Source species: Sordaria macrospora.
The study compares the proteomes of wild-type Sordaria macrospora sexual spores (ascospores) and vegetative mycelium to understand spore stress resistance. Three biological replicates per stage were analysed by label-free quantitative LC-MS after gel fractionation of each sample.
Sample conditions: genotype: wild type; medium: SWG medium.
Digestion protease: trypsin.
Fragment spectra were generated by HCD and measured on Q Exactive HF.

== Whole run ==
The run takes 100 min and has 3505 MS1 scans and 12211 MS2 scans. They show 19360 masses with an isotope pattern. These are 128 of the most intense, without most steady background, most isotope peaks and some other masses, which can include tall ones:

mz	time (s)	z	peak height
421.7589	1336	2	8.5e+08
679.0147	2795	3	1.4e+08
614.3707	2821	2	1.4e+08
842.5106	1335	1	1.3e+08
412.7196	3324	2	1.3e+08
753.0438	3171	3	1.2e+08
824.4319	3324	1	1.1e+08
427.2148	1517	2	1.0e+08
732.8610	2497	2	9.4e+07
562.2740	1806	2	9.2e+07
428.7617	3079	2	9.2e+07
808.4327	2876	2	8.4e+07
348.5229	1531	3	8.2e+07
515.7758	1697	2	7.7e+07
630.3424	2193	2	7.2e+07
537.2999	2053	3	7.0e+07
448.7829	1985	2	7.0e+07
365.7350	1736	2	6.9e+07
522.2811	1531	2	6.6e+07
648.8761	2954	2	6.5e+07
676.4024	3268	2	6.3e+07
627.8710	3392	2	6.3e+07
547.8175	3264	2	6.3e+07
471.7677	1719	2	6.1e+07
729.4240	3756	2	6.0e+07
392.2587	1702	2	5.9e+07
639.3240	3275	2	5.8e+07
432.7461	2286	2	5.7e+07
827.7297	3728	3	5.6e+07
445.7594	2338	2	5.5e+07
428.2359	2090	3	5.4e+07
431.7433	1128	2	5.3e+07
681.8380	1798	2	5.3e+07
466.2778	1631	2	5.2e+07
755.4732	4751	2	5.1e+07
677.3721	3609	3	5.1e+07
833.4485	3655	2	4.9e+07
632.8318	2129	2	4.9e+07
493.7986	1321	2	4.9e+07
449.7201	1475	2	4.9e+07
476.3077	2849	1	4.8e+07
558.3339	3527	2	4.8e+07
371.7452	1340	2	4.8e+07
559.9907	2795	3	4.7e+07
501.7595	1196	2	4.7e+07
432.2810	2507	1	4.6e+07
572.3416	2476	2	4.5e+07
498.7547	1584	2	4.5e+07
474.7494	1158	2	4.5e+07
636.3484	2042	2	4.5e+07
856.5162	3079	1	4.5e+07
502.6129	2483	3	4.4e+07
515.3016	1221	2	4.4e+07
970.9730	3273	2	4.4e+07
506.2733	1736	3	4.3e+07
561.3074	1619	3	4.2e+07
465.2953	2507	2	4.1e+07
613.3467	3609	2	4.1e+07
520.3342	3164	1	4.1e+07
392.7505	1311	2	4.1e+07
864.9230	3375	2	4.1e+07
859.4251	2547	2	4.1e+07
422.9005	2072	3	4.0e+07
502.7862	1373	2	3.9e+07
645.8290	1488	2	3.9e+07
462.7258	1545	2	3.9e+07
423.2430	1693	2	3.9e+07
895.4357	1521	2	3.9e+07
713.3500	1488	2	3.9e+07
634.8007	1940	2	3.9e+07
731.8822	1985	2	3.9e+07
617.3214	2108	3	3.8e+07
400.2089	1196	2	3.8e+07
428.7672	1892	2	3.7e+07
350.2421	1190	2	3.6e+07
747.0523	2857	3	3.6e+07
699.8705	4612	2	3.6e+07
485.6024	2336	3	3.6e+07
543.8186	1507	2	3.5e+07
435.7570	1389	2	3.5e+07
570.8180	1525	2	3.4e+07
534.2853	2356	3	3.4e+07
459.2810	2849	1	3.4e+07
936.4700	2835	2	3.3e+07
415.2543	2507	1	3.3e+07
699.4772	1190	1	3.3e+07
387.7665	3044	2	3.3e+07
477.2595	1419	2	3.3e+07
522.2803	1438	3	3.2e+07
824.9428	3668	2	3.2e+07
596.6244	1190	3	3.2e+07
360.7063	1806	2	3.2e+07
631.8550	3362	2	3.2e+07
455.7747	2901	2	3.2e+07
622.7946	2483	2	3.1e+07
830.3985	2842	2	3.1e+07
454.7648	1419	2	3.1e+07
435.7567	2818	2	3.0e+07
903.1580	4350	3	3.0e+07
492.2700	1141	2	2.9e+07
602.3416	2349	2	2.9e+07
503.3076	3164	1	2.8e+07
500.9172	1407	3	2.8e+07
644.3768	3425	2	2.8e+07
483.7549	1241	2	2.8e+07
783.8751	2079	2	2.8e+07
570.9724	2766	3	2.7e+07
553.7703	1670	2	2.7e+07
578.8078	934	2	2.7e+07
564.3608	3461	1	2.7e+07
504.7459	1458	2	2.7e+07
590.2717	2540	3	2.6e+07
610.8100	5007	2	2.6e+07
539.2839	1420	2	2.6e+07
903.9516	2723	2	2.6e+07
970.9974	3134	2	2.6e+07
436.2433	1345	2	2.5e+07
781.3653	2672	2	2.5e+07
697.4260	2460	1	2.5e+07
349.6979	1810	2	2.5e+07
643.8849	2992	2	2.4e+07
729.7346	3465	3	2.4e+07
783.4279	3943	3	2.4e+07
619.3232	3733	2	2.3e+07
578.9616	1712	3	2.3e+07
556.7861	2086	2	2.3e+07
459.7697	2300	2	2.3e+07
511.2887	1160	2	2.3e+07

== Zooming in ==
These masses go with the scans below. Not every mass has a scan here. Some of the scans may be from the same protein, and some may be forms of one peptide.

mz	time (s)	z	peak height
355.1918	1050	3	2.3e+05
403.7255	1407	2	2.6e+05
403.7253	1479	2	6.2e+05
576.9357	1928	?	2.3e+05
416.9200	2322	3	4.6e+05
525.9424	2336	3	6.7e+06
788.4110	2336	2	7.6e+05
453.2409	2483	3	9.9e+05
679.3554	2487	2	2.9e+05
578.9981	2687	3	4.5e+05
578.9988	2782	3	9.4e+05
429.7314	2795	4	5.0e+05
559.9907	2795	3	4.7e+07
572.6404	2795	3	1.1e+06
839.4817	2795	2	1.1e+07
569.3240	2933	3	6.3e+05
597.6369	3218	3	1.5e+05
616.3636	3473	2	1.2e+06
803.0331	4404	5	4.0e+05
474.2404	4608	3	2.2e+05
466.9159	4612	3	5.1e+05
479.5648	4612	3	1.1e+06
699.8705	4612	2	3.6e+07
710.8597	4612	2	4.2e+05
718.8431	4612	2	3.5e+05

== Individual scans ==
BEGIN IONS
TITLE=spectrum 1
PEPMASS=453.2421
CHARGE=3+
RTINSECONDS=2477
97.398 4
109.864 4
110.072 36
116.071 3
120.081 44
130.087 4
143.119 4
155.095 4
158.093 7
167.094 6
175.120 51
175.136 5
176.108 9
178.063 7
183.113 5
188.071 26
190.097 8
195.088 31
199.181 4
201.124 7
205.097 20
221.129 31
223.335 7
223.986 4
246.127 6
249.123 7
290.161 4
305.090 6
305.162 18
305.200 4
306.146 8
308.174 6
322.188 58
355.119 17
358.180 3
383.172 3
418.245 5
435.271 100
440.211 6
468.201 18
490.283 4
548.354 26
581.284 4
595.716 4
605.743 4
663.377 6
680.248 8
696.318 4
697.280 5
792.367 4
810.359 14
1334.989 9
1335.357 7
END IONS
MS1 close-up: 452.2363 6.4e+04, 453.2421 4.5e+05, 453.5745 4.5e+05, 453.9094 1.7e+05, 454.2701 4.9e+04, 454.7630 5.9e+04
Peak annotations: 435.271 -> y3, 322.188 -> y2, 175.120 -> y1, 120.081 -> imm(F), 110.072 -> imm(H), 195.088 -> int. GH, 548.354 -> y4, 305.162 -> y2-NH3, 468.201 -> b4, 355.119 -> int. GHC(+57.02), 810.359 -> b7, 158.093 -> y1-NH3, 167.094 -> int. GH-CO, 663.377 -> y5, 308.174 -> b3, 440.211 -> a4, 418.245 -> y3-NH3, 143.119 -> a2, 290.161 -> b3-H2O, 581.284 -> b5
First choice: IGHC(+57.02)LNDLLFR [99%]
Protein: ACT domain-containing protein (SMACR_08524, A0A8S8ZFD9)

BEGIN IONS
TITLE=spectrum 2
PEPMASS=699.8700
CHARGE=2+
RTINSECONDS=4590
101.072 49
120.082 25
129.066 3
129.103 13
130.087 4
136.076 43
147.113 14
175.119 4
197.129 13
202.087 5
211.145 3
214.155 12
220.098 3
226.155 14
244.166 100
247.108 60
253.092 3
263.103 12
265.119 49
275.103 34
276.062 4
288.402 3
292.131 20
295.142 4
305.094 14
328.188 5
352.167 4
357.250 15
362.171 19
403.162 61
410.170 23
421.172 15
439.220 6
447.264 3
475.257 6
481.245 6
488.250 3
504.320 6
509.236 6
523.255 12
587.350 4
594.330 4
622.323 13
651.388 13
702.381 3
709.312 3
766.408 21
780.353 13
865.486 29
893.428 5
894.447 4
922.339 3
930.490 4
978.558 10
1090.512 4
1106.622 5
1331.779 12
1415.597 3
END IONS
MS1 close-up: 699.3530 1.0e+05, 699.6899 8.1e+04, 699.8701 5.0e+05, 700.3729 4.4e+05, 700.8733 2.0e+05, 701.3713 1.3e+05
Peak annotations: 244.166 -> y2, 403.162 -> b3-H2O, 101.072 -> imm(Q), 265.119 -> a2, 136.076 -> imm(Y), 275.103 -> b2-H2O, 865.486 -> y7, 120.082 -> imm(F), 410.170 -> int. DFF, 766.408 -> y6, 292.131 -> int. YQ, 362.171 -> int. VDF, 421.172 -> b3, 357.250 -> y3, 147.113 -> y1, 226.155 -> y2-H2O, 651.388 -> y5, 129.103 -> y1-H2O, 263.103 -> int. DF, 523.255 -> int. DFFL, 978.558 -> y8, 475.257 -> int. IVDF, 504.320 -> y4, 328.188 -> int. IVD, 1106.622 -> y9, 130.087 -> y1-NH3, 295.142 -> int. FF, 211.145 -> int. LP
First choice: EYQIVDFFLPK [99%]
Protein: Small ribosomal subunit protein uS5 (SMACR_07419, A0A8S8ZMB3)

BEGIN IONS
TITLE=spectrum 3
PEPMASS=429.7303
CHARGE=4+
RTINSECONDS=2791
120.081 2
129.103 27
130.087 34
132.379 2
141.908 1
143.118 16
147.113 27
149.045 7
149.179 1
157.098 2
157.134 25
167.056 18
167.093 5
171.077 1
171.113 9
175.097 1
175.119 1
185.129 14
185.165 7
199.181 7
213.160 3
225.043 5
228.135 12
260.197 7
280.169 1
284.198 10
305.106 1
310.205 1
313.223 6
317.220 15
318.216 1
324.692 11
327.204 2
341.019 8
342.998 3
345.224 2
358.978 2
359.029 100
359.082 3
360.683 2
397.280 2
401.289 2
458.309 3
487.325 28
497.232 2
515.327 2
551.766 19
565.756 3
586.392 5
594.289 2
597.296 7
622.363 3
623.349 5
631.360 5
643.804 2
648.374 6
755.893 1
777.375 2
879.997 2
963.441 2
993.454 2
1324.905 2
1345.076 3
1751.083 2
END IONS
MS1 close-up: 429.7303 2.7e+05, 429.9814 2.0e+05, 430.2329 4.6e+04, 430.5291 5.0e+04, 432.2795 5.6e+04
Peak annotations: 130.087 -> y1-NH3, 487.325 -> y5, 129.103 -> y1-H2O, 147.113 -> y1, 157.134 -> a2, 317.220 -> y3, 185.129 -> b2, 228.135 -> int. GLG, 284.198 -> b3, 260.197 -> y2, 586.392 -> y6, 565.756 -> b11 2+, 993.454 -> b10, 327.204 -> int. VGLG, 643.804 -> b13 2+, 397.280 -> b4
First choice: AIVIIGDSEGHVGLGIK plus a calcium ion in place of two protons (+37.947 Da), site not determined [90%]
Protein: Small ribosomal subunit protein uS5 (SMACR_07419, A0A8S8ZMB3)

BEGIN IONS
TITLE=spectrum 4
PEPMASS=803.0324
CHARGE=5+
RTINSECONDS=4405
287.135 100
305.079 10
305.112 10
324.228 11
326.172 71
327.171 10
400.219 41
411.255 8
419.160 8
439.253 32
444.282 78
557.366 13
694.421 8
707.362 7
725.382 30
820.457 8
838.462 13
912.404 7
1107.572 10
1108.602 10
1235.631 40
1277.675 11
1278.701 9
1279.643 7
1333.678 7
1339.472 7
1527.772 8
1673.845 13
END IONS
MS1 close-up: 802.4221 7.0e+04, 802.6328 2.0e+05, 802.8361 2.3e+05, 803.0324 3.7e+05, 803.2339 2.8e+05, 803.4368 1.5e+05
Peak annotations: 287.135 -> b3, 444.282 -> y4, 326.172 -> int. PID, 400.219 -> b4, 439.253 -> int. LPID, 725.382 -> b7, 557.366 -> y5, 838.462 -> b8, 324.228 -> int. LPI, 694.421 -> y6, 820.457 -> b8-H2O, 1527.772 -> y13, 707.362 -> b7-H2O
First choice: TGQLPIDIPLIVSNHPTFEPLAQSYGIEFHHLPVTK picked at isotope +2 [65%]; alternatively TGQLPIDIPLIVSN(+0.98)HPTFEPLAQSYGIEFHHLPVTK picked at isotope +1 [20%]; alternatively TGQLPIDIPLIVSNHPTFEPLAQ(+0.98)SYGIEFHHLPVTK picked at isotope +1 [5%]
Protein: ACT domain-containing protein (SMACR_08524, A0A8S8ZFD9)

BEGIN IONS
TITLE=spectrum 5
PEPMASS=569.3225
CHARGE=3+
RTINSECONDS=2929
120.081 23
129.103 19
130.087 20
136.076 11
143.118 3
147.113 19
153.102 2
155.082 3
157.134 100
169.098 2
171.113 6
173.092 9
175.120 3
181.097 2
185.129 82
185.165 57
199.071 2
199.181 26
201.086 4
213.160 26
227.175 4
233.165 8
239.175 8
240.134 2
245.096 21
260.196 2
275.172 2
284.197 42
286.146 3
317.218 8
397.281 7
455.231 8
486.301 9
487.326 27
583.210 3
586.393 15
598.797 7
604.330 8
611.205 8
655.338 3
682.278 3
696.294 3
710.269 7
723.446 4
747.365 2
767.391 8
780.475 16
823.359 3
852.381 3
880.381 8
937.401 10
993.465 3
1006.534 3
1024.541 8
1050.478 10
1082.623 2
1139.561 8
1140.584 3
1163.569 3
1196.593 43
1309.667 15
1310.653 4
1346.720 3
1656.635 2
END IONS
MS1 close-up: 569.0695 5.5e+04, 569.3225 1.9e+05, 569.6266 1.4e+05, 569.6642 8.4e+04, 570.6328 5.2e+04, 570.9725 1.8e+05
Against scan 3, the neutral mass is about 9.95 Da lighter. The peaks in common include scan 3's b2, b3, b4, y1, y2, y3, y5 and y6.
Peak annotations: 157.134 -> a2, 185.129 -> b2, 185.165 -> int. IV-CO, 1196.593 -> y12, 284.197 -> b3, 487.326 -> y5, 199.181 -> int. II-CO, 213.160 -> int. IV, 130.087 -> y1-NH3, 147.113 -> y1, 129.103 -> y1-H2O, 780.475 -> y8, 1309.667 -> y13, 586.393 -> y6, 317.218 -> y3, 1139.561 -> y11, 1024.541 -> y10, 598.797 -> y12 2+, 397.281 -> b4, 171.113 -> int. IG, 227.175 -> int. II, 723.446 -> y7, 143.118 -> int. IG-CO, 655.338 -> y13 2+, 1006.534 -> y10-H2O, 260.196 -> y2
First choice: AIVIIGDS(+27.99)EGHVGLGIK [85%]
Protein: Small ribosomal subunit protein uS5 (SMACR_07419, A0A8S8ZMB3)

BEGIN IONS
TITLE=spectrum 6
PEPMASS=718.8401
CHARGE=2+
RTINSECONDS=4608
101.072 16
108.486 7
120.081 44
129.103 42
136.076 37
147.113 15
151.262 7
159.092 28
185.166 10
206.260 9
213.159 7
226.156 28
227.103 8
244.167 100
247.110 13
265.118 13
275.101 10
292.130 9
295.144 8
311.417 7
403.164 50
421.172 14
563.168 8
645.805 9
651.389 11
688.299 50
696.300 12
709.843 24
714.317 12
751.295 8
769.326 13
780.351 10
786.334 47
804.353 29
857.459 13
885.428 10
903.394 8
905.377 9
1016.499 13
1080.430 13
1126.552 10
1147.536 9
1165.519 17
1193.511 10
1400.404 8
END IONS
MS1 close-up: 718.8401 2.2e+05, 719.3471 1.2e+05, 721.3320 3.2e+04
Relative to scan 2, this peptide measures about 37.94 Da heavier. Shared peaks include scan 2's b3, y1, y2 and y5. Shifted by that mass: scan 2's y6 to 804.353, y8 to 1016.499.
Peak annotations: 244.167 -> y2, 403.164 -> b3-H2O, 120.081 -> imm(F), 129.103 -> y1-H2O, 136.076 -> imm(Y), 804.353 -> y6, 226.156 -> y2-H2O, 709.843 -> precursor-H2O 2+, 1165.519 -> a9, 101.072 -> imm(Q), 147.113 -> y1, 421.172 -> b3, 265.118 -> a2, 1080.430 -> b8, 1016.499 -> y8, 651.389 -> y5, 885.428 -> y7-H2O, 185.166 -> int. IV-CO, 275.101 -> b2-H2O, 1126.552 -> y9-H2O, 1193.511 -> b9, 292.130 -> int. YQ, 645.805 -> y10-NH3 2+, 295.144 -> int. FF, 213.159 -> int. IV
First choice: EYQIVDFFLPK + a calcium ion in place of two protons (+37.947 Da) (site open) [90%]
Protein: Small ribosomal subunit protein uS5 (SMACR_07419, A0A8S8ZMB3)

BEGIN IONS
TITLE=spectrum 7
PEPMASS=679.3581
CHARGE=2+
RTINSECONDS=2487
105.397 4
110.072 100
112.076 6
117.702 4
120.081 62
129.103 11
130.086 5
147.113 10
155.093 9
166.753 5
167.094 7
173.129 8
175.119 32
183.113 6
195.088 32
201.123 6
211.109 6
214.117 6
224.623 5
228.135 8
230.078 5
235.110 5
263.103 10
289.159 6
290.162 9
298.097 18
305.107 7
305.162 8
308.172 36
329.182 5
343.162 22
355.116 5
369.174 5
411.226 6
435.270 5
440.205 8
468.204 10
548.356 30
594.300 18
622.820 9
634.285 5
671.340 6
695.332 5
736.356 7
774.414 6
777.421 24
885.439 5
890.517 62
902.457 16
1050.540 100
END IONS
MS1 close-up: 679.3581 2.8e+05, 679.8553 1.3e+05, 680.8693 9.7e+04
The same neutral mass as scan 1, in a different charge state and at about the same time. Shared peaks include scan 1's b3, b4, y1, y3 and y4.
Peak annotations: 1050.540 -> y8, 110.072 -> imm(H), 890.517 -> y7, 120.081 -> imm(F), 308.172 -> b3, 175.119 -> y1, 195.088 -> int. GH, 548.356 -> y4, 777.421 -> y6, 343.162 -> int. LND, 594.300 -> y9 2+, 298.097 -> int. HC(+57.02), 468.204 -> b4, 290.162 -> b3-H2O, 622.820 -> y10 2+, 305.162 -> y2-NH3, 228.135 -> int. LN, 440.205 -> a4, 167.094 -> int. GH-CO, 355.116 -> int. GHC(+57.02), 695.332 -> b6, 230.078 -> int. ND, 435.270 -> y3
First choice: IGHC(+57.02)LNDLLFR [99%]
Protein: ACT domain-containing protein (SMACR_08524, A0A8S8ZFD9)

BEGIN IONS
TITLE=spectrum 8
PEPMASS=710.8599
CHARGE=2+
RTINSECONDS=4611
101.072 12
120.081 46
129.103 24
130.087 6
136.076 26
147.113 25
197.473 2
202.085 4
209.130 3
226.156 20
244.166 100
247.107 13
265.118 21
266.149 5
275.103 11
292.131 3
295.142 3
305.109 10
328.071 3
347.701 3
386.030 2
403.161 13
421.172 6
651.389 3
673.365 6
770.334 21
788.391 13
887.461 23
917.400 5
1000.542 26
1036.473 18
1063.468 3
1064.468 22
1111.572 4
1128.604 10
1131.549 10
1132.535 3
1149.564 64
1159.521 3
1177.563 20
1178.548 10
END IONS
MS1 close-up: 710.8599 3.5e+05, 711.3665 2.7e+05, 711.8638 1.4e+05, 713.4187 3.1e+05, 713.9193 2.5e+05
Against scan 2, the neutral mass is about 21.98 Da heavier. The peaks in common include that scan's b3, y1, y2 and y5. Shifted by that mass: scan 2's y6 to 788.391, y7 to 887.461, y8 to 1000.542, y9 to 1128.604.
Peak annotations: 244.166 -> y2, 1149.564 -> a9, 120.081 -> imm(F), 1000.542 -> y8, 136.076 -> imm(Y), 147.113 -> y1, 129.103 -> y1-H2O, 887.461 -> y7, 1064.468 -> b8, 265.118 -> a2, 770.334 -> b6, 1177.563 -> b9, 226.156 -> y2-H2O, 1036.473 -> a8, 403.161 -> b3-H2O, 788.391 -> y6, 101.072 -> imm(Q), 275.103 -> b2-H2O, 1128.604 -> y9, 421.172 -> b3, 130.087 -> y1-NH3, 917.400 -> b7, 1111.572 -> y9-NH3, 651.389 -> y5, 292.131 -> int. YQ, 295.142 -> int. FF
First choice: EYQIVDFFLPK with a sodium ion in place of a proton (+21.982 Da); the site is not settled [90%]
Protein: Small ribosomal subunit protein uS5 (SMACR_07419, A0A8S8ZMB3)

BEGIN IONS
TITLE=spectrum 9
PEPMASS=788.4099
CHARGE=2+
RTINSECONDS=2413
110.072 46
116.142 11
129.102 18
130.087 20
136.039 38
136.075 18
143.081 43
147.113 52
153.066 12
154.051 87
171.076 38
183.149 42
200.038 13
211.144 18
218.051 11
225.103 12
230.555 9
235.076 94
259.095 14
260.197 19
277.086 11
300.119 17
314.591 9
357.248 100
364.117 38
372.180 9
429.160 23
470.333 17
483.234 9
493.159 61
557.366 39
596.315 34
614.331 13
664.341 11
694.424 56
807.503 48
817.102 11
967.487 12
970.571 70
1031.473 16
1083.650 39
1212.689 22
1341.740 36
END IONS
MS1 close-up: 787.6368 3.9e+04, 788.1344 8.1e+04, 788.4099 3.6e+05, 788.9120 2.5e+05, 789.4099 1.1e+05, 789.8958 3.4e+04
Peak annotations: 357.248 -> y3, 235.076 -> b2, 970.571 -> y8, 493.159 -> b4, 694.424 -> y6, 147.113 -> y1, 807.503 -> y7, 110.072 -> imm(H), 183.149 -> int. LP-CO, 557.366 -> y5, 1083.650 -> y9, 171.076 -> b2-CH4SO, 364.117 -> b3, 1341.740 -> y11, 429.160 -> b4-CH4SO, 1212.689 -> y10, 130.087 -> y1-NH3, 260.197 -> y2, 136.075 -> imm(Y), 211.144 -> int. LP, 129.102 -> y1-H2O, 300.119 -> b3-CH4SO, 470.333 -> y4, 277.086 -> int. M(+15.99)E
First choice: SM(+15.99)EEIYLHSLPIK [99%]
Protein: Small ribosomal subunit protein uS5 (SMACR_07419, A0A8S8ZMB3)

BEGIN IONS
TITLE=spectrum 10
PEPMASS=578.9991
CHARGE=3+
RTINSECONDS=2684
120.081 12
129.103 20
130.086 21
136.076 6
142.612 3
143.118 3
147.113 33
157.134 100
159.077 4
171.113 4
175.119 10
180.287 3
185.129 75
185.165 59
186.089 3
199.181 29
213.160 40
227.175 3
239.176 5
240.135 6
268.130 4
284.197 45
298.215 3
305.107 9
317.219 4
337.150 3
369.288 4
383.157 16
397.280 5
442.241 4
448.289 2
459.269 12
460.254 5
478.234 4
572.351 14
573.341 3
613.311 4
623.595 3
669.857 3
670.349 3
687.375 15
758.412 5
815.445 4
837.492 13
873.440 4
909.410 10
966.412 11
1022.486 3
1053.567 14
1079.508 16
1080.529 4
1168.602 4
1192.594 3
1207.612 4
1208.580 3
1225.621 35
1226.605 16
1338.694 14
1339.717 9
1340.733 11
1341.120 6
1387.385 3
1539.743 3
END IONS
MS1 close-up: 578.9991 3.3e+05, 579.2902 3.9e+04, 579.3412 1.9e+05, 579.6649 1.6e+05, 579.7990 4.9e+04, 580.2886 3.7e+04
Relative to scan 3, this peptide measures about 19.08 Da heavier. The peaks in common include scan 3's b2, b3, b4, y1 and y3.
Peak annotations: 157.134 -> a2, 185.129 -> b2, 185.165 -> int. IV-CO, 284.197 -> b3, 213.160 -> int. IV, 1225.621 -> y12, 147.113 -> y1, 199.181 -> int. II-CO, 130.086 -> y1-NH3, 129.103 -> y1-H2O, 1053.567 -> y10, 1338.694 -> y13, 837.492 -> y8, 397.280 -> b4, 1168.602 -> y11, 1207.612 -> y12-H2O, 369.288 -> a4, 613.311 -> y12 2+, 317.219 -> y3, 171.113 -> int. IG, 227.175 -> int. II, 669.857 -> y13 2+, 143.118 -> int. IG-CO, 1208.580 -> y12-NH3
First choice: AIVIIGDSEGH(+57.02)VGLGIK [70%]
Protein: Small ribosomal subunit protein uS5 (SMACR_07419, A0A8S8ZMB3), if the peptide is right

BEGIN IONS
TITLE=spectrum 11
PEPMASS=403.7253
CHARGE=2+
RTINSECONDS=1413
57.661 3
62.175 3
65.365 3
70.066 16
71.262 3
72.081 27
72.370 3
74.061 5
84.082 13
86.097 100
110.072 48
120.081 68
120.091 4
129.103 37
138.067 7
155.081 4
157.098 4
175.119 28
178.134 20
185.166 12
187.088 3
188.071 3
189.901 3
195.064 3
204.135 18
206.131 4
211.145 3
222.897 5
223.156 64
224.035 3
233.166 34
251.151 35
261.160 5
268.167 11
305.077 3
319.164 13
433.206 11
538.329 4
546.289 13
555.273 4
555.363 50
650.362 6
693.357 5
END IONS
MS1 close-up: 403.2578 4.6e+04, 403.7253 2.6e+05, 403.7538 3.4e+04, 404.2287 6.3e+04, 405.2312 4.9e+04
Peak annotations: 86.097 -> imm(L/I), 120.081 -> imm(F), 129.103 -> y1-H2O, 233.166 -> a2, 204.135 -> y2, 319.164 -> y3, 84.082 -> imm(K-NH3), 546.289 -> y5, 433.206 -> y4, 261.160 -> b2, 693.357 -> y6
First choice: LFLNN(+0.98)GK [90%]
Protein: ACT domain-containing protein (SMACR_08524, A0A8S8ZFD9)

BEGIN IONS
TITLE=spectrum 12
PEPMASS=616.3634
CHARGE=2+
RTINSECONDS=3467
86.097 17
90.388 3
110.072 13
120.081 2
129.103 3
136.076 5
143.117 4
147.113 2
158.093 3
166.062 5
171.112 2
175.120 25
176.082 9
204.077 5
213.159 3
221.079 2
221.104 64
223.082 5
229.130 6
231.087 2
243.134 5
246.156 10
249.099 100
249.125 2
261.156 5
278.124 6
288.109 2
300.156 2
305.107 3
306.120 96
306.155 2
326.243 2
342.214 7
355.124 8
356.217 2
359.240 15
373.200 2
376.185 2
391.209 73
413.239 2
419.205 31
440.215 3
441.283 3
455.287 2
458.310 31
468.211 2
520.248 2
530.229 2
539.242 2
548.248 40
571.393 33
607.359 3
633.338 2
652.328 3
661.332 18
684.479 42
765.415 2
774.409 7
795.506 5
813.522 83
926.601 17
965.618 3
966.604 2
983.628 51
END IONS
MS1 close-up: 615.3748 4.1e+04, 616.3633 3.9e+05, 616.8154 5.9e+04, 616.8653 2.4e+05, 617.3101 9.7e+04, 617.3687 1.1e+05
Peak annotations: 249.099 -> b2, 306.120 -> b3, 813.522 -> y7, 391.209 -> a4, 221.104 -> a2, 983.628 -> y9, 684.479 -> y6, 548.248 -> b5, 571.393 -> y5, 458.310 -> y4, 419.205 -> b4, 175.120 -> y1, 661.332 -> b6, 86.097 -> imm(L/I), 926.601 -> y8, 359.240 -> y3, 110.072 -> imm(H), 246.156 -> y2, 774.409 -> b7, 342.214 -> y3-NH3, 229.130 -> y2-NH3, 278.124 -> a3, 243.134 -> int. IE, 795.506 -> y7-H2O, 143.117 -> int. GI-CO, 441.283 -> y4-NH3, 965.618 -> y9-H2O, 158.093 -> y1-NH3, 607.359 -> precursor-H2O 2+, 213.159 -> int. IV, 171.112 -> int. GI, 326.243 -> int. LIV, 356.217 -> int. IEL, 231.087 -> b2-H2O, 455.287 -> int. ELIV, 966.604 -> y9-NH3, 300.156 -> int. GIE, 633.338 -> a6, 413.239 -> int. GIEL, 288.109 -> b3-H2O
First choice: (-17.03)-QHGIELIVLAR [99%]
Protein: ACT domain-containing protein (SMACR_08524, A0A8S8ZFD9)

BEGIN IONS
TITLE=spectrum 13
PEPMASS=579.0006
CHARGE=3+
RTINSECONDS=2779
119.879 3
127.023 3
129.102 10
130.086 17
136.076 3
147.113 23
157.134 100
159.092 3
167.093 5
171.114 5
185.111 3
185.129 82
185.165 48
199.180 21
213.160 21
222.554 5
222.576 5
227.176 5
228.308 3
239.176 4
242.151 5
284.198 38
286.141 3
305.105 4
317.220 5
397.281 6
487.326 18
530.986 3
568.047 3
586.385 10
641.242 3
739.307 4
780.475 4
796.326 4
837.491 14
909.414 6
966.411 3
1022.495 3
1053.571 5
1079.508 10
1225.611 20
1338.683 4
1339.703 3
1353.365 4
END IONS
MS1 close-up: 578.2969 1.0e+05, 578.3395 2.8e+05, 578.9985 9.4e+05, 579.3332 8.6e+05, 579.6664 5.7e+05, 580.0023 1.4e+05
Compared with scan 3, this peptide measures about 19.09 Da heavier. Shared peaks include that scan's b2, b3, b4, y1, y3, y5 and y6.
Peak annotations: 157.134 -> a2, 185.129 -> b2, 185.165 -> int. IV-CO, 284.198 -> b3, 147.113 -> y1, 213.160 -> int. IV, 199.180 -> int. II-CO, 1225.611 -> y12, 487.326 -> y5, 130.086 -> y1-NH3, 837.491 -> y8, 586.385 -> y6, 129.102 -> y1-H2O, 397.281 -> b4, 1053.571 -> y10, 171.114 -> int. IG, 227.176 -> int. II, 317.220 -> y3, 780.475 -> y7, 286.141 -> int. IGD
First choice: AIVIIGDSEGH(+57.02)VGLGIK [70%]
Protein: Small ribosomal subunit protein uS5 (SMACR_07419, A0A8S8ZMB3), if the peptide is right

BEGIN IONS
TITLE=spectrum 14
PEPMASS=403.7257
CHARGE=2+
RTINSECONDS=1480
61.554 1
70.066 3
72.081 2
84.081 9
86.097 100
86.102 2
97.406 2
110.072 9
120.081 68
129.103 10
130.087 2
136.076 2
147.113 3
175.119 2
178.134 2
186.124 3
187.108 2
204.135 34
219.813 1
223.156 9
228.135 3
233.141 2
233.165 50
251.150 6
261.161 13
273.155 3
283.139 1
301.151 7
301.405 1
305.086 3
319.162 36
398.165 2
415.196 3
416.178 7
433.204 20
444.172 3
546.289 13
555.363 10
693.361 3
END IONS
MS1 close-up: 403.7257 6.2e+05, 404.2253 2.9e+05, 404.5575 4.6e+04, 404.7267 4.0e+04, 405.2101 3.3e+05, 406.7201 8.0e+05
Same precursor as scan 11. Shared peaks include scan 11's b2, y2, y3, y4, y5 and y6.
Peak annotations: 86.097 -> imm(L/I), 120.081 -> imm(F), 233.165 -> a2, 319.162 -> y3, 204.135 -> y2, 433.204 -> y4, 261.161 -> b2, 546.289 -> y5, 129.103 -> y1-H2O, 84.081 -> imm(K-NH3), 301.151 -> y3-H2O, 416.178 -> y4-NH3, 693.361 -> y6, 186.124 -> y2-H2O, 147.113 -> y1, 228.135 -> int. LN, 415.196 -> y4-H2O, 130.087 -> y1-NH3, 187.108 -> y2-NH3
First choice: LFLNN(+0.98)GK [95%]
Protein: ACT domain-containing protein (SMACR_08524, A0A8S8ZFD9)

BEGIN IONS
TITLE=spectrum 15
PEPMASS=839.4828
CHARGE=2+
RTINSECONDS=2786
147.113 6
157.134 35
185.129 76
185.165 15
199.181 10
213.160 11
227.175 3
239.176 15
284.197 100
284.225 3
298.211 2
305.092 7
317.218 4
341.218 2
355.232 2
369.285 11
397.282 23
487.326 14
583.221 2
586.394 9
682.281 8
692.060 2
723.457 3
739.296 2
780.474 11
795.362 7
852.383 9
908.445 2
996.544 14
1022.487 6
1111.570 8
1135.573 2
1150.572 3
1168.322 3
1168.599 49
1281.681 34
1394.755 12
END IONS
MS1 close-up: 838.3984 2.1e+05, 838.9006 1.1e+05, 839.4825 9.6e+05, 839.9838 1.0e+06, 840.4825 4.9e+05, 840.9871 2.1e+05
Compared with scan 5, this peptide measures about 27.99 Da lighter. Shared peaks include scan 5's b3, b4, y1, y3, y5, y6, y7 and y8. Moved by the same mass: scan 5's y10 to 996.544, y11 to 1111.570, y12 to 1168.599, y13 to 1281.681.
Peak annotations: 284.197 -> b3, 185.129 -> b2, 1168.599 -> y12, 157.134 -> a2, 1281.681 -> y13, 397.282 -> b4, 185.165 -> int. IV-CO, 996.544 -> y10, 487.326 -> y5, 1394.755 -> y14, 213.160 -> int. IV, 780.474 -> y8, 369.285 -> a4, 199.181 -> int. II-CO, 586.394 -> y6, 1111.570 -> y11, 147.113 -> y1, 317.218 -> y3, 227.175 -> int. II, 723.457 -> y7, 341.218 -> int. GLGI
First choice: AIVIIGDSEGHVGLGIK [99%]
Protein: Small ribosomal subunit protein uS5 (SMACR_07419, A0A8S8ZMB3)

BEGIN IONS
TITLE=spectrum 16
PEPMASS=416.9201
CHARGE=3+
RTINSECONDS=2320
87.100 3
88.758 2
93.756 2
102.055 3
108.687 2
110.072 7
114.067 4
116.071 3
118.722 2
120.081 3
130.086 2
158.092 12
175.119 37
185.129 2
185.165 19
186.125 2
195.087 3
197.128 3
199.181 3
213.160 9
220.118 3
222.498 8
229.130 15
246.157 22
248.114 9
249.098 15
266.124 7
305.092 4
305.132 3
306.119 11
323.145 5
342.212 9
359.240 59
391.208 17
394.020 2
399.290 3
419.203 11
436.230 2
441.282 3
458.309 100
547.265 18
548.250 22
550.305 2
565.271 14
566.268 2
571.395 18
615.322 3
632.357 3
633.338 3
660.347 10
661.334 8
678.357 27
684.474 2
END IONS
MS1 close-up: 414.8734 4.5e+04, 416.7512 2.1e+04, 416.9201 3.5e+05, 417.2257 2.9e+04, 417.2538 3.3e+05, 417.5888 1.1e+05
Relative to scan 12, the neutral mass is about 17.03 Da heavier. The peaks in common include scan 12's y1, y2, y3, y4, y5 and y6. Shifted by that mass: that scan's b2 to 266.124, b3 to 323.145, b4 to 436.230, b5 to 565.271, b6 to 678.357.
Peak annotations: 458.309 -> y4, 359.240 -> y3, 175.119 -> y1, 678.357 -> b6, 246.157 -> y2, 548.250 -> b5-NH3, 185.165 -> int. IV-CO, 571.395 -> y5, 547.265 -> b5-H2O, 249.098 -> b2-NH3, 229.130 -> y2-NH3, 565.271 -> b5, 158.092 -> y1-NH3, 419.203 -> b4-NH3, 306.119 -> b3-NH3, 660.347 -> b6-H2O, 342.212 -> y3-NH3, 213.160 -> int. IV, 248.114 -> b2-H2O, 661.334 -> b6-NH3, 266.124 -> b2, 110.072 -> imm(H), 323.145 -> b3, 441.282 -> y4-NH3, 195.087 -> int. HG, 102.055 -> imm(E), 305.132 -> b3-H2O, 684.474 -> y6, 185.129 -> int. LA, 436.230 -> b4
First choice: QHGIELIVLAR [99%]
Protein: ACT domain-containing protein (SMACR_08524, A0A8S8ZFD9)

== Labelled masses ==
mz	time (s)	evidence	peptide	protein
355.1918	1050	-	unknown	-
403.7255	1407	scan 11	LFLNN(+0.98)GK	ACT domain-containing protein (A0A8S8ZFD9)
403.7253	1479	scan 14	LFLNN(+0.98)GK	ACT domain-containing protein (A0A8S8ZFD9)
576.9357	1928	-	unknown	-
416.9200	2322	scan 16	QHGIELIVLAR	ACT domain-containing protein (A0A8S8ZFD9)
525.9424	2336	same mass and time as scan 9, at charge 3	SM(+15.99)EEIYLHSLPIK	Small ribosomal subunit protein uS5 (A0A8S8ZMB3)
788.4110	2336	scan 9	SM(+15.99)EEIYLHSLPIK	Small ribosomal subunit protein uS5 (A0A8S8ZMB3)
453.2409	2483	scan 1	IGHC(+57.02)LNDLLFR	ACT domain-containing protein (A0A8S8ZFD9)
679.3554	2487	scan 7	IGHC(+57.02)LNDLLFR	ACT domain-containing protein (A0A8S8ZFD9)
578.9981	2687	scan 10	AIVIIGDSEGH(+57.02)VGLGIK (uncertain)	Small ribosomal subunit protein uS5 (A0A8S8ZMB3), if the peptide is right
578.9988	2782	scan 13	AIVIIGDSEGH(+57.02)VGLGIK (uncertain)	Small ribosomal subunit protein uS5 (A0A8S8ZMB3), if the peptide is right
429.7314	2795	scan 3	AIVIIGDSEGHVGLGIK with a calcium ion in place of two protons (+37.947 Da); the site is not settled	Small ribosomal subunit protein uS5 (A0A8S8ZMB3)
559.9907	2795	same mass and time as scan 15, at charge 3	AIVIIGDSEGHVGLGIK	Small ribosomal subunit protein uS5 (A0A8S8ZMB3)
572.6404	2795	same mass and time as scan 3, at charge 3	AIVIIGDSEGHVGLGIK, carrying a calcium ion in place of two protons (+37.947 Da) at an undetermined site	Small ribosomal subunit protein uS5 (A0A8S8ZMB3)
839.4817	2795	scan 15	AIVIIGDSEGHVGLGIK	Small ribosomal subunit protein uS5 (A0A8S8ZMB3)
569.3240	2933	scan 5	AIVIIGDS(+27.99)EGHVGLGIK	Small ribosomal subunit protein uS5 (A0A8S8ZMB3)
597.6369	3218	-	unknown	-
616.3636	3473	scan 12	(-17.03)-QHGIELIVLAR	ACT domain-containing protein (A0A8S8ZFD9)
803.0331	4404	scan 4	TGQLPIDIPLIVSNHPTFEPLAQSYGIEFHHLPVTK picked at isotope +2 (uncertain)	ACT domain-containing protein (A0A8S8ZFD9)
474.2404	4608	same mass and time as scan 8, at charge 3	EYQIVDFFLPK with a sodium ion in place of a proton (+21.982 Da) (unlocalised)	Small ribosomal subunit protein uS5 (A0A8S8ZMB3)
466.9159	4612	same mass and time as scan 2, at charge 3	EYQIVDFFLPK	Small ribosomal subunit protein uS5 (A0A8S8ZMB3)
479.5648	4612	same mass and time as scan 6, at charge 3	EYQIVDFFLPK with a calcium ion in place of two protons (+37.947 Da) (unlocalised)	Small ribosomal subunit protein uS5 (A0A8S8ZMB3)
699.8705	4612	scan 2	EYQIVDFFLPK	Small ribosomal subunit protein uS5 (A0A8S8ZMB3)
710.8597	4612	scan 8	EYQIVDFFLPK with a sodium ion in place of a proton (+21.982 Da); the site is not settled	Small ribosomal subunit protein uS5 (A0A8S8ZMB3)
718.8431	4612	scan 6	EYQIVDFFLPK + a calcium ion in place of two protons (+37.947 Da) (site open)	Small ribosomal subunit protein uS5 (A0A8S8ZMB3)

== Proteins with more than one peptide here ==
- Scans 1, 4, 7, 11, 12, 14 and 16: 4 peptides of ACT domain-containing protein (SMACR_08524, A0A8S8ZFD9). These scans cover residues 99-109, 112-147, 163-173 and 275-281 of its 286 residues.
- Scans 2, 3, 5, 6, 8, 9 and 15: 3 peptides of Small ribosomal subunit protein uS5 (SMACR_07419, A0A8S8ZMB3). These scans cover residues 62-85 and 110-126 of its 265 residues. Scans 10 and 13 may belong here too.